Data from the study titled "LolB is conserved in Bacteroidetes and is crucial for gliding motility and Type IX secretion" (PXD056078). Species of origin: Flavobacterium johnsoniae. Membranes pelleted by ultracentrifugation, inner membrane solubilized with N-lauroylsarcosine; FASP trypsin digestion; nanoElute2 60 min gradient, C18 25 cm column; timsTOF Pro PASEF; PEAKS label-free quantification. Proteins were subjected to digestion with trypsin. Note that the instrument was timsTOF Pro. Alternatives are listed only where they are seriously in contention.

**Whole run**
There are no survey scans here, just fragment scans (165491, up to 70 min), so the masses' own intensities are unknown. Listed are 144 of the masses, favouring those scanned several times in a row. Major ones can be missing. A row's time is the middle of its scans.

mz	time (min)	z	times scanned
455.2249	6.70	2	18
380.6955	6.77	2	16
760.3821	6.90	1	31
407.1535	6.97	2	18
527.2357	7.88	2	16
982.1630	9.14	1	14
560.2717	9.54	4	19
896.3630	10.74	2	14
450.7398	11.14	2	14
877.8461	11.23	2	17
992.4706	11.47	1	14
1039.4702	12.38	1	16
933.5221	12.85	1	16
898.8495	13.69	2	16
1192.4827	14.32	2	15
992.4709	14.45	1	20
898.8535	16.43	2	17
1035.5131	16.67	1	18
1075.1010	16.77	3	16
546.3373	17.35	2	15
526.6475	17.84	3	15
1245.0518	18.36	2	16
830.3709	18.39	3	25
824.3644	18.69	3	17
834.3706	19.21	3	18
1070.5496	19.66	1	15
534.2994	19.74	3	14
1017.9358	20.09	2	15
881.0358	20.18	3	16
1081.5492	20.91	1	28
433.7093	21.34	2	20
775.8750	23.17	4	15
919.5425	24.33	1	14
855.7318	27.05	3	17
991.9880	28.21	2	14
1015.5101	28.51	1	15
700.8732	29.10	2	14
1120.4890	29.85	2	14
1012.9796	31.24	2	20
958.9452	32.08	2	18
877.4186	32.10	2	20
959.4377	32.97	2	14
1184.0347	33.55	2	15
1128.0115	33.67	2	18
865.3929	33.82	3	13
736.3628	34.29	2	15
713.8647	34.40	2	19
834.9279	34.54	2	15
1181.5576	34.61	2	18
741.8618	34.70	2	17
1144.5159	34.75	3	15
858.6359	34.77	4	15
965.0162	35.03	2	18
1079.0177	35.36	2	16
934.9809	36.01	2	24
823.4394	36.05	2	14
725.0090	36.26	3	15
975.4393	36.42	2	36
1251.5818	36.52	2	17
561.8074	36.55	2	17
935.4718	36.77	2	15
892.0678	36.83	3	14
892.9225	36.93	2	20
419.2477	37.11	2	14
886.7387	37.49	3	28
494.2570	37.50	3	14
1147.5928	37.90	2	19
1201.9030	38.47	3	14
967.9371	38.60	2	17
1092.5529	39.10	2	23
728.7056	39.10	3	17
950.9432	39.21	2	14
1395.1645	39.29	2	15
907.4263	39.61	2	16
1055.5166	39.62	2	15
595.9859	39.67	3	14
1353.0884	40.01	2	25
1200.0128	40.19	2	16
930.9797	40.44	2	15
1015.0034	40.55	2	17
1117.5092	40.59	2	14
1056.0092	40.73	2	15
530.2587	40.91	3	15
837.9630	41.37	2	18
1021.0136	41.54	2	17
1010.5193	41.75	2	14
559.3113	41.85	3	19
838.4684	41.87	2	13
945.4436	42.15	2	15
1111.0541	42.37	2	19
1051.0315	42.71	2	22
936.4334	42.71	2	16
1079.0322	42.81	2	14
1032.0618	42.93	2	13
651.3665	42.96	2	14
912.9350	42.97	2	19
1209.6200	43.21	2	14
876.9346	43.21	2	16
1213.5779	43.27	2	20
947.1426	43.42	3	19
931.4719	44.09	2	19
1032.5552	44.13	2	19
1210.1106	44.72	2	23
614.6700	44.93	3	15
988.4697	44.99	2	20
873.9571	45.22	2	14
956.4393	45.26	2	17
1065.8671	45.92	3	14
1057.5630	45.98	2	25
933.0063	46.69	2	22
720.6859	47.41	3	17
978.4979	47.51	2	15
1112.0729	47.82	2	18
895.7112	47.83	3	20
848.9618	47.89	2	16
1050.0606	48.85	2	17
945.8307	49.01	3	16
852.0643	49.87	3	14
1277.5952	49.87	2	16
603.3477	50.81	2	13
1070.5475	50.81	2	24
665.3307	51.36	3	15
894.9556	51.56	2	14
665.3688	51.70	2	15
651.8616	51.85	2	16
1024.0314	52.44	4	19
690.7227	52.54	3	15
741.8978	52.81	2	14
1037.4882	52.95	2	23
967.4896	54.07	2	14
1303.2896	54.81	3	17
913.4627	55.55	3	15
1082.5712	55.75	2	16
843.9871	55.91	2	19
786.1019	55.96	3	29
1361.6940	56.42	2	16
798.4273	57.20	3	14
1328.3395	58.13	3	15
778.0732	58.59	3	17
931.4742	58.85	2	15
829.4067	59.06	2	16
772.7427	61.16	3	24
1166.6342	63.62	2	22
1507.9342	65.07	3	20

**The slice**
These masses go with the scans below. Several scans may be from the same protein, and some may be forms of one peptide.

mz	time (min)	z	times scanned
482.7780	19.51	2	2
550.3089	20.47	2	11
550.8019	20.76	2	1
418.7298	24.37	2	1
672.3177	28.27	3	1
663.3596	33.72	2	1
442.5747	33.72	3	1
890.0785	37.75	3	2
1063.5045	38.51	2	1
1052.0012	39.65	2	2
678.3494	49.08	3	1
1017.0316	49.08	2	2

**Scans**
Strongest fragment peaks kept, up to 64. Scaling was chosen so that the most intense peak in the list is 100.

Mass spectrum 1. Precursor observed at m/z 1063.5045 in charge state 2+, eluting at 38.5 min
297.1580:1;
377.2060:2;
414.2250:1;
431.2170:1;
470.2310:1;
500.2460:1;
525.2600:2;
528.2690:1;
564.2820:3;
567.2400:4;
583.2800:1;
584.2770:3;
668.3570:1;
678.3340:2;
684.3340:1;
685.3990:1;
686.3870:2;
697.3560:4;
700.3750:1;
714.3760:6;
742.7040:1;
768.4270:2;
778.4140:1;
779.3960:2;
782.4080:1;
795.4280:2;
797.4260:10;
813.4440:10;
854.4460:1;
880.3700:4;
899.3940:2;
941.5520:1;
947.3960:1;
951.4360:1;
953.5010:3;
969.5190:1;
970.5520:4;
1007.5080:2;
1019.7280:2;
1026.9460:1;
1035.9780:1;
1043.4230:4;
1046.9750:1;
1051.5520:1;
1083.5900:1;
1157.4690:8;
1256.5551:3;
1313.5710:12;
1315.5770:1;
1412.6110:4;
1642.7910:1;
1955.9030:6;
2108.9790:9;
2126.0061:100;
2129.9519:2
Annotated peaks:
| m/z | ion |
|---|---|
| 377.2060 | y3 |
| 470.2310 | b5-NH3 |
| 583.2800 | b6-H2O |
| 584.2770 | b6-NH3 |
| 686.3870 | a7 |
| 697.3560 | b7-NH3 |
| 714.3760 | b7 |
| 795.4280 | b8-H2O |
| 813.4440 | b8 |
| 880.3700 | y7 |
| 969.5190 | b10 |
| 1043.4230 | y8 |
| 1083.5900 | b11 |
| 1157.4690 | y9 |
| 1256.5551 | y10 |
| 1313.5710 | y11 |
| 1412.6110 | y12 |
| 1955.9030 | y17 |
| 2126.0061 | prec |
Proposed peptides:
* GITQSNLVGVNYSDDWTEK (90%)
Protein: Outer membrane receptor proteins, mostly Fe transport (SAMN05444388_113112, A0A1M5UEQ7)

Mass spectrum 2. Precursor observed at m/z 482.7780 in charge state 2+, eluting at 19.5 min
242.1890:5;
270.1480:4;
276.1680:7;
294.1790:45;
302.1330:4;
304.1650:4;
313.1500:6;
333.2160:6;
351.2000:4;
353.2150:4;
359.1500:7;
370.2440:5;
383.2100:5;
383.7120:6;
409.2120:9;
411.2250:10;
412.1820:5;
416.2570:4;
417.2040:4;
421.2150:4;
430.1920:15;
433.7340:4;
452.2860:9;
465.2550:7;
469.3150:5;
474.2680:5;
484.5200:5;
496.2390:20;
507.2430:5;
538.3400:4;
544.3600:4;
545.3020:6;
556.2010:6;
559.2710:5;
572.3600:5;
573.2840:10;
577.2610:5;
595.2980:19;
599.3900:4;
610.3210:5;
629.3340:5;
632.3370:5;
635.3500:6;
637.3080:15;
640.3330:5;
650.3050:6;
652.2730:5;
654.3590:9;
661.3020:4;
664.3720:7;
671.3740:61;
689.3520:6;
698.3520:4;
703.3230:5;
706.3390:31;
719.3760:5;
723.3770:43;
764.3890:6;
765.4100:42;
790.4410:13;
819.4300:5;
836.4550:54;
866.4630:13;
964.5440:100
Annotated peaks:
| m/z | ion |
|---|---|
| 242.1890 | b2 |
| 294.1790 | y2 |
| 302.1330 | int VSD |
| 353.2150 | b3-NH3 |
| 370.2440 | b3 |
| 409.2120 | y3 |
| 430.1920 | int QVSD |
| 452.2860 | b4-NH3 |
| 469.3150 | b4 |
| 474.2680 | prec-NH3^2 |
| 496.2390 | y4 |
| 538.3400 | b5-H2O |
| 595.2980 | y5 |
| 671.3740 | b6 |
| 706.3390 | y6-NH3 |
| 723.3770 | y6 |
| 819.4300 | y7-NH3 |
| 836.4550 | y7 |
| 964.5440 | prec |
Proposed peptides:
* KIQVSDFK (99%)
Protein: Outer membrane receptor proteins, mostly Fe transport (SAMN05444388_113112, A0A1M5UEQ7)

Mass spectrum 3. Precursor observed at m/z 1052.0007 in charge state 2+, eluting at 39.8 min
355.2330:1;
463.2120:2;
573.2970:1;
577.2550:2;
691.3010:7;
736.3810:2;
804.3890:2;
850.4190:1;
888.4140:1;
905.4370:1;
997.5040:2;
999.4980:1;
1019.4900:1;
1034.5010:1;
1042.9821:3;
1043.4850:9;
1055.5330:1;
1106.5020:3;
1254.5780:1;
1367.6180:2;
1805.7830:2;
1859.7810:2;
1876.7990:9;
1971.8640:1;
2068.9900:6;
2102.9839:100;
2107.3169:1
Annotated peaks:
| m/z | ion |
|---|---|
| 463.2120 | y4 |
| 573.2970 | b6 |
| 577.2550 | y5 |
| 691.3010 | y6 |
| 736.3810 | b7 |
| 804.3890 | y7 |
| 850.4190 | b8 |
| 888.4140 | y8-NH3 |
| 905.4370 | y8 |
| 1019.4900 | y9 |
| 1042.9821 | prec-H2O^2 |
| 1043.4850 | prec-NH3^2 |
| 1106.5020 | y10 |
| 1367.6180 | y12 |
| 1805.7830 | y16 |
| 1859.7810 | y17-NH3 |
| 1876.7990 | y17 |
| 1971.8640 | y18-H2O |
| 2102.9839 | prec |
Proposed peptides:
* LLAMGSYNFSNTINNNDSK (99%)
Protein: Outer membrane receptor proteins, mostly Fe transport (SAMN05444388_113112, A0A1M5UEQ7)

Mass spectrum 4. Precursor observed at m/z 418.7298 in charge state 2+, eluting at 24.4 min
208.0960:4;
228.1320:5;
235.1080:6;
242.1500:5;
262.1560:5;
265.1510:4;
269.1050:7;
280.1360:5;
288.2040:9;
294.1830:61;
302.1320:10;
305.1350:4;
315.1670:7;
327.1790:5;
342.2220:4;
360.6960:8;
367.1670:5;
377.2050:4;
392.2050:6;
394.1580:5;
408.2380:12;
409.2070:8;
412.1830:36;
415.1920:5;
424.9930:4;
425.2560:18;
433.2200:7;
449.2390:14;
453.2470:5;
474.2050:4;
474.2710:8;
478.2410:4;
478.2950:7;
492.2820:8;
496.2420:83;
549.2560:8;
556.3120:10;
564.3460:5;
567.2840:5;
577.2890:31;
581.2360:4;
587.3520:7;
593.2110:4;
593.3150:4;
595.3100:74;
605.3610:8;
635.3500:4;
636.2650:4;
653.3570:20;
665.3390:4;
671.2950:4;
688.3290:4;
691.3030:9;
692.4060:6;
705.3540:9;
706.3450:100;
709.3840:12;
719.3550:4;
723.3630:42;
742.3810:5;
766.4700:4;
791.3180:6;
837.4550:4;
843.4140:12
Compared with scan 2, the neutral mass is about 128.10 Da lighter. The peaks in common include that scan's y2, y3, y4, y5 and y6. Shifted by that mass: that scan's b3 to 242.1500 (b2 here).
Annotated peaks:
| m/z | ion |
|---|---|
| 242.1500 | b2 |
| 294.1830 | y2 |
| 315.1670 | int QVS |
| 409.2070 | y3 |
| 496.2420 | y4 |
| 577.2890 | y5-H2O |
| 595.3100 | y5 |
| 705.3540 | y6-H2O |
| 706.3450 | y6-NH3 |
| 723.3630 | y6 |
Proposed peptides:
* IQVSDFK (90%)
Protein: Outer membrane receptor proteins, mostly Fe transport (SAMN05444388_113112, A0A1M5UEQ7)

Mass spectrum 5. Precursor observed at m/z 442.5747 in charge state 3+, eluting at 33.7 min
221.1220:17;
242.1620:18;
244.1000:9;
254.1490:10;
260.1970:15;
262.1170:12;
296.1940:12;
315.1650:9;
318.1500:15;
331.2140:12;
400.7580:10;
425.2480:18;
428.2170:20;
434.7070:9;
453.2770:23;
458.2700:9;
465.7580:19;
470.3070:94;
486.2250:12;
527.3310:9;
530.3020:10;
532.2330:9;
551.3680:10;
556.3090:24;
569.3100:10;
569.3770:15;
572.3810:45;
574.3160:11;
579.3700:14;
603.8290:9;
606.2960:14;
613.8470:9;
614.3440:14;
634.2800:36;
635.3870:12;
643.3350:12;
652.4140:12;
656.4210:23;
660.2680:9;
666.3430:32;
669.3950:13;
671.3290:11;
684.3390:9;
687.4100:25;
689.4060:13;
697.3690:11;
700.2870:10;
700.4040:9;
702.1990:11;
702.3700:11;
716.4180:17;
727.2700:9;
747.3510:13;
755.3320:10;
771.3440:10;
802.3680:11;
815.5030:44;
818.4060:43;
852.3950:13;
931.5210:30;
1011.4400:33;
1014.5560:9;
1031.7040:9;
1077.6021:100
Annotated peaks:
| m/z | ion |
|---|---|
| 260.1970 | y2 |
| 530.3020 | y10-H2O^2 |
| 572.3810 | y6 |
| 603.8290 | y11-H2O^2 |
| 669.3950 | y7-H2O |
| 687.4100 | y7 |
| 815.5030 | y8 |
| 1077.6021 | y10 |
Proposed peptides:
* TFFDKDGAIAIK (99%)
Protein: Outer membrane receptor proteins, mostly Fe transport (SAMN05444388_113112, A0A1M5UEQ7)

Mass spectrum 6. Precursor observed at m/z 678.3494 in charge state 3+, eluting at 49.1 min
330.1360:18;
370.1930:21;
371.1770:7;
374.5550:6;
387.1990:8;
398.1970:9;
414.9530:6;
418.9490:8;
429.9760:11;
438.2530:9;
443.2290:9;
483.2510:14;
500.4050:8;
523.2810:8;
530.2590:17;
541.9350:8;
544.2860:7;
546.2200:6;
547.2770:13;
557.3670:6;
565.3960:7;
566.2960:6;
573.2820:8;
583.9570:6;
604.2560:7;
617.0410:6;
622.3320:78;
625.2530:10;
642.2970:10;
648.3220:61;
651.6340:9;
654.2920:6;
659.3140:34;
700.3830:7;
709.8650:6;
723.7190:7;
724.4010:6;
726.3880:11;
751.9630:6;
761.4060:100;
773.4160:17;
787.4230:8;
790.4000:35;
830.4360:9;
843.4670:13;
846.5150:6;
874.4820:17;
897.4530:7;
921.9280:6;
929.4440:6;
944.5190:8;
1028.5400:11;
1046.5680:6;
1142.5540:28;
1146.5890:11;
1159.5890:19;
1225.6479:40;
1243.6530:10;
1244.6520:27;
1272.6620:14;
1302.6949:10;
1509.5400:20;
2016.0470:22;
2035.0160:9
Annotated peaks:
| m/z | ion |
|---|---|
| 330.1360 | b3 |
| 443.2290 | b4 |
| 523.2810 | y10^2 |
| 530.2590 | b5 |
| 547.2770 | y5 |
| 622.3320 | y12^2 |
| 648.3220 | y6 |
| 659.3140 | b6-H2O |
| 761.4060 | y7 |
| 787.4230 | y15-NH3^2 |
| 790.4000 | b7 |
| 843.4670 | y16-H2O^2 |
| 874.4820 | y8 |
| 1028.5400 | y10-NH3 |
| 1142.5540 | b11-NH3 |
| 1146.5890 | y11 |
| 1159.5890 | b11 |
| 1225.6479 | y12-H2O |
| 1243.6530 | y12 |
| 1272.6620 | b12 |
Proposed peptides:
* SNQLSFLPTGNIITEAEAK (90%)
Protein: Outer membrane receptor proteins, mostly Fe transport (SAMN05444388_113112, A0A1M5UEQ7)

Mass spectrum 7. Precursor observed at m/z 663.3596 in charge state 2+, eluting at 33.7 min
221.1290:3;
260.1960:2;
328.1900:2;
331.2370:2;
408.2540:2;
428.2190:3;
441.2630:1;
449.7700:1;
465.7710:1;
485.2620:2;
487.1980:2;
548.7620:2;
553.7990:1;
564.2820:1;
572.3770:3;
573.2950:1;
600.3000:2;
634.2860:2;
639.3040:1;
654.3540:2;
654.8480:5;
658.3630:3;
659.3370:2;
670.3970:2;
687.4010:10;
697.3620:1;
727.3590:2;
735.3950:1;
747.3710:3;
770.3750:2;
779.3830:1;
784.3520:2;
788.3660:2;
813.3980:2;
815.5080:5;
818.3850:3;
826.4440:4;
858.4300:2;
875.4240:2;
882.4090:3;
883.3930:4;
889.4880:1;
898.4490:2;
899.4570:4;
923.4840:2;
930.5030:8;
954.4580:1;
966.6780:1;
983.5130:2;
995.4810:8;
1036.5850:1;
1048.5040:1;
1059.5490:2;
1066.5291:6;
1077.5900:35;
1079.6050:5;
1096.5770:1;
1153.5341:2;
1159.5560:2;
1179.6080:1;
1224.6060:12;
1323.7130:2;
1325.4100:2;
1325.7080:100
Same neutral mass as scan 5, at another charge and at about the same time. Recurring here: scan 5's y2, y6, y7, y8 and y10.
Annotated peaks:
| m/z | ion |
|---|---|
| 221.1290 | a2 |
| 260.1960 | y2 |
| 331.2370 | y3 |
| 408.2540 | y8^2 |
| 465.7710 | y9^2 |
| 572.3770 | y6 |
| 639.3040 | b5 |
| 654.3540 | prec-H2O^2 |
| 654.8480 | prec-NH3^2 |
| 687.4010 | y7 |
| 815.5080 | y8 |
| 882.4090 | b8 |
| 995.4810 | b9 |
| 1048.5040 | b10-H2O |
| 1066.5291 | b10 |
| 1077.5900 | y10 |
| 1179.6080 | b11 |
| 1325.7080 | prec |
Proposed peptides:
* TFFDKDGAIAIK (99%)
Protein: Outer membrane receptor proteins, mostly Fe transport (SAMN05444388_113112, A0A1M5UEQ7)

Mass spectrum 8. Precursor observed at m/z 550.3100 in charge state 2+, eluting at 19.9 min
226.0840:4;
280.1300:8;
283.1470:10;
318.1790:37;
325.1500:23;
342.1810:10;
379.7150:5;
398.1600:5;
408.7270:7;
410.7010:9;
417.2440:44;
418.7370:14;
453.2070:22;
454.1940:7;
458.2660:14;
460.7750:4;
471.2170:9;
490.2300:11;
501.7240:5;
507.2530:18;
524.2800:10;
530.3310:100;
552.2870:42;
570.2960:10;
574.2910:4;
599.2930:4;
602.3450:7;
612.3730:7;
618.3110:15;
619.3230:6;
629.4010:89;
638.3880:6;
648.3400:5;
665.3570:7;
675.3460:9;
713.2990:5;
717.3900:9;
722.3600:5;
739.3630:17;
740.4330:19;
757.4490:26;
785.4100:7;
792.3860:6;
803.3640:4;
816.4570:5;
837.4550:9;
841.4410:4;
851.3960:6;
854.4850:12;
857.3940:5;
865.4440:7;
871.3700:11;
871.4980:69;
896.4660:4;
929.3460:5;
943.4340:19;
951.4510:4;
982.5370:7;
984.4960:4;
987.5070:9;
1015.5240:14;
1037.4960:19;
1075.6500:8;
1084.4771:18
Annotated peaks:
| m/z | ion |
|---|---|
| 318.1790 | y3 |
| 325.1500 | b3-H2O |
| 417.2440 | y4 |
| 453.2070 | b4-H2O |
| 454.1940 | b4-NH3 |
| 471.2170 | b4 |
| 530.3310 | y5 |
| 552.2870 | b5-H2O |
| 570.2960 | b5 |
| 612.3730 | y6-NH3 |
| 629.4010 | y6 |
| 665.3570 | b6-H2O |
| 740.4330 | y7-NH3 |
| 757.4490 | y7 |
| 854.4850 | y8-NH3 |
| 871.4980 | y8 |
| 896.4660 | b8 |
Proposed peptides:
* EVNQVLVNGK (99%)
Protein: Outer membrane receptor proteins, mostly Fe transport (SAMN05444388_113112, A0A1M5UEQ7)

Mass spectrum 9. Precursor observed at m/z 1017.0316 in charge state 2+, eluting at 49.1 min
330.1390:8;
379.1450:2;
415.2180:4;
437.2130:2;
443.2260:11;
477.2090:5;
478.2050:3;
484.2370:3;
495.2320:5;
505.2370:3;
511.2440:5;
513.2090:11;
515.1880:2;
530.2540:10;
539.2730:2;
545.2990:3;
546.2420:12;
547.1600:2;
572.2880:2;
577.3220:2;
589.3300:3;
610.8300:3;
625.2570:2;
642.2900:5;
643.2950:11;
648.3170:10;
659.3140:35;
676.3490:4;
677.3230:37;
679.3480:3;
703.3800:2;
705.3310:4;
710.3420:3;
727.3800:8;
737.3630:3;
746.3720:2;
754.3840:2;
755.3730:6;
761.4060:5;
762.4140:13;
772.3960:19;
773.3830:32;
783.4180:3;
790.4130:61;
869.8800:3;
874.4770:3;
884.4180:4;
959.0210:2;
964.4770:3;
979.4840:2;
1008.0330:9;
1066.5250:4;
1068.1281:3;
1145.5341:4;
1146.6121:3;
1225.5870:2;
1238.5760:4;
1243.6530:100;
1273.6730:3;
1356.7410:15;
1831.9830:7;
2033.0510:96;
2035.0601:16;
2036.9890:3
The same neutral mass as scan 6, at another charge and at about the same time. Shared peaks include scan 6's b4, b5, b7, y6, y7, y8, y11 and y12.
Annotated peaks:
| m/z | ion |
|---|---|
| 330.1390 | b3 |
| 415.2180 | int ITEA |
| 443.2260 | b4 |
| 530.2540 | b5 |
| 648.3170 | y6 |
| 659.3140 | b6-H2O |
| 677.3230 | b6 |
| 761.4060 | y7 |
| 762.4140 | a7 |
| 772.3960 | b7-H2O |
| 773.3830 | b7-NH3 |
| 790.4130 | b7 |
| 874.4770 | y8 |
| 1008.0330 | prec-H2O^2 |
| 1146.6121 | y11 |
| 1243.6530 | y12 |
| 1356.7410 | y13 |
| 1831.9830 | y17 |
| 2033.0510 | prec |
Proposed peptides:
* SNQLSFLPTGNIITEAEAK (99%)
Protein: Outer membrane receptor proteins, mostly Fe transport (SAMN05444388_113112, A0A1M5UEQ7)

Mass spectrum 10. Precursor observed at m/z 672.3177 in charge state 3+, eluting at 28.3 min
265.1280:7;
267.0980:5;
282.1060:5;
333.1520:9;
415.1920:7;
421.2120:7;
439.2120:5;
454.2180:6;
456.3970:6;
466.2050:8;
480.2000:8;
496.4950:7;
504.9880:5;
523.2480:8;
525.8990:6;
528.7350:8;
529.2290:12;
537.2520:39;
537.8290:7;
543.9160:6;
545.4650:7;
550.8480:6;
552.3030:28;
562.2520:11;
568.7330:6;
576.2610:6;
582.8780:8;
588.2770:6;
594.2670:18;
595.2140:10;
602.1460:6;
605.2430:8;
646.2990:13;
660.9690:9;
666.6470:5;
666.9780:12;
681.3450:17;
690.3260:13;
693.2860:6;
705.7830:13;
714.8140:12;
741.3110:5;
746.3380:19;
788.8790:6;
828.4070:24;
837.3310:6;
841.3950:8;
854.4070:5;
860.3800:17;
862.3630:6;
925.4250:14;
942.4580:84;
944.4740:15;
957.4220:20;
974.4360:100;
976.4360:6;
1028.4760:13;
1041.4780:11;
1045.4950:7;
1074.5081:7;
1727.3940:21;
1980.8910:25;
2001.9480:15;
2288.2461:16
Annotated peaks:
| m/z | ion |
|---|---|
| 421.2120 | y3-H2O |
| 439.2120 | y3 |
| 528.7350 | b10-NH3^2 |
| 537.2520 | b10^2 |
| 552.3030 | y4 |
| 588.2770 | b5 |
| 594.2670 | b11^2 |
| 666.6470 | prec-NH3^3 |
| 666.9780 | prec-NH3^3 M+1 |
| 681.3450 | y5 |
| 746.3380 | b7 |
| 788.8790 | b14^2 |
| 828.4070 | y6 |
| 860.3800 | b8 |
| 925.4250 | y7-NH3 |
| 942.4580 | y7 |
| 974.4360 | b9 |
Proposed peptides:
* TRNESTGNNVNFELEYK (99%)
Protein: Outer membrane receptor proteins, mostly Fe transport (SAMN05444388_113112, A0A1M5UEQ7)

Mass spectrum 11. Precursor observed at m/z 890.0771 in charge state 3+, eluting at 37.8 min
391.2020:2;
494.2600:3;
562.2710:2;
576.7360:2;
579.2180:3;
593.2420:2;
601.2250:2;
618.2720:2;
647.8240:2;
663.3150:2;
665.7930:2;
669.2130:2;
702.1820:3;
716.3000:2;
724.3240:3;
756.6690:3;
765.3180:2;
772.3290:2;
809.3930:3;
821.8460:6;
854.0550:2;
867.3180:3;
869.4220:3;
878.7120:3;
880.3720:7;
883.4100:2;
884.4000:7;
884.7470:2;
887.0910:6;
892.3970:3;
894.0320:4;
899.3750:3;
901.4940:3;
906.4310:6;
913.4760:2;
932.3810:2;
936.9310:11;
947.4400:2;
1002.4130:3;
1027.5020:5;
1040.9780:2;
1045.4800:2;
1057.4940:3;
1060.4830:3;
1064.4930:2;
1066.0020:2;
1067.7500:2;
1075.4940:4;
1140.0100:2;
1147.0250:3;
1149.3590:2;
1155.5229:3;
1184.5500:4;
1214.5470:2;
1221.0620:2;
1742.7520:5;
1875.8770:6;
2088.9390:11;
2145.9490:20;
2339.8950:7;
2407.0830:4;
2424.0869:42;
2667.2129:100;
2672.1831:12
Annotated peaks:
| m/z | ion |
|---|---|
| 772.3290 | b14^2 |
| 884.4000 | prec-NH3^3 |
| 1045.4800 | y17^2 |
| 1147.0250 | y19-NH3^2 |
| 1155.5229 | y19^2 |
| 2407.0830 | y21-NH3 |
| 2424.0869 | y21 |
Proposed peptides:
* IMGGYGTDDRYEANVNLNYFNNK (60%)
Protein: Outer membrane receptor proteins, mostly Fe transport (SAMN05444388_113112, A0A1M5UEQ7), if the peptide is right

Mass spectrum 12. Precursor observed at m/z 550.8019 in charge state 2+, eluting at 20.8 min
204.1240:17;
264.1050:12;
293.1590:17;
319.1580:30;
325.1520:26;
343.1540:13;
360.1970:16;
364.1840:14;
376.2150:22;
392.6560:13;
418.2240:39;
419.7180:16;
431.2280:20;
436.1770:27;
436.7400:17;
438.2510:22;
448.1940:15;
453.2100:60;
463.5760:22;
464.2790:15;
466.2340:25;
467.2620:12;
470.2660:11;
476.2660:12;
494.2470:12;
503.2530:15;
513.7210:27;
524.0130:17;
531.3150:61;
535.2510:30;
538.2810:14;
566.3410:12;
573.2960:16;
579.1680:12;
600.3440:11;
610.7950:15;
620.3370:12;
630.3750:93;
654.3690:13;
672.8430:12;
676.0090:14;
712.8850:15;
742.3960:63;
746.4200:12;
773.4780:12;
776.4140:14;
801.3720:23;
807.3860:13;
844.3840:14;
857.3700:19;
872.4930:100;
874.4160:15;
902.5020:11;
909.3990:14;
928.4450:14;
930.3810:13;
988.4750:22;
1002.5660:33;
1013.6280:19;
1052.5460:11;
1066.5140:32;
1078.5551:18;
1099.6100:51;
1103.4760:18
Against scan 8, the neutral mass is about 0.98 Da heavier. Shifted by that mass: scan 8's y3 to 319.1580, y4 to 418.2240, y5 to 531.3150, y6 to 630.3750.
Annotated peaks:
| m/z | ion |
|---|---|
| 319.1580 | y3 |
| 325.1520 | b3-H2O |
| 343.1540 | b3 |
| 418.2240 | y4 |
| 436.7400 | y8^2 |
| 453.2100 | b4-H2O |
| 531.3150 | y5 |
| 630.3750 | y6 |
Proposed peptides:
* EVNQVLVN[+0.9840]GK (75%)
Protein: Outer membrane receptor proteins, mostly Fe transport (SAMN05444388_113112, A0A1M5UEQ7), if the peptide is right

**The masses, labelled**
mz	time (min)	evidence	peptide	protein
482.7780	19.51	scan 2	KIQVSDFK	Outer membrane receptor proteins, mostly Fe transport (A0A1M5UEQ7)
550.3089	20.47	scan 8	EVNQVLVNGK	Outer membrane receptor proteins, mostly Fe transport (A0A1M5UEQ7)
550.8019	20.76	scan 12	EVNQVLVN[+0.9840]GK (uncertain)	Outer membrane receptor proteins, mostly Fe transport (A0A1M5UEQ7), if the peptide is right
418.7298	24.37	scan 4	IQVSDFK	Outer membrane receptor proteins, mostly Fe transport (A0A1M5UEQ7)
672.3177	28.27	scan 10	TRNESTGNNVNFELEYK	Outer membrane receptor proteins, mostly Fe transport (A0A1M5UEQ7)
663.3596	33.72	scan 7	TFFDKDGAIAIK	Outer membrane receptor proteins, mostly Fe transport (A0A1M5UEQ7)
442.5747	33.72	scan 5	TFFDKDGAIAIK	Outer membrane receptor proteins, mostly Fe transport (A0A1M5UEQ7)
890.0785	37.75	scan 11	IMGGYGTDDRYEANVNLNYFNNK (uncertain)	Outer membrane receptor proteins, mostly Fe transport (A0A1M5UEQ7), if the peptide is right
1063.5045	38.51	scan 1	GITQSNLVGVNYSDDWTEK	Outer membrane receptor proteins, mostly Fe transport (A0A1M5UEQ7)
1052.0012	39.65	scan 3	LLAMGSYNFSNTINNNDSK	Outer membrane receptor proteins, mostly Fe transport (A0A1M5UEQ7)
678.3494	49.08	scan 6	SNQLSFLPTGNIITEAEAK	Outer membrane receptor proteins, mostly Fe transport (A0A1M5UEQ7)
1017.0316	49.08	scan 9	SNQLSFLPTGNIITEAEAK	Outer membrane receptor proteins, mostly Fe transport (A0A1M5UEQ7)

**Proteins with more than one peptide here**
- Scans 1, 2, 3, 4, 5, 6, 7, 8, 9 and 10: 8 peptides of Outer membrane receptor proteins, mostly Fe transport (SAMN05444388_113112, A0A1M5UEQ7). These scans cover residues 172-193, 202-209 and 312-385 of its 920 residues. Scans 11 and 12 may belong here too.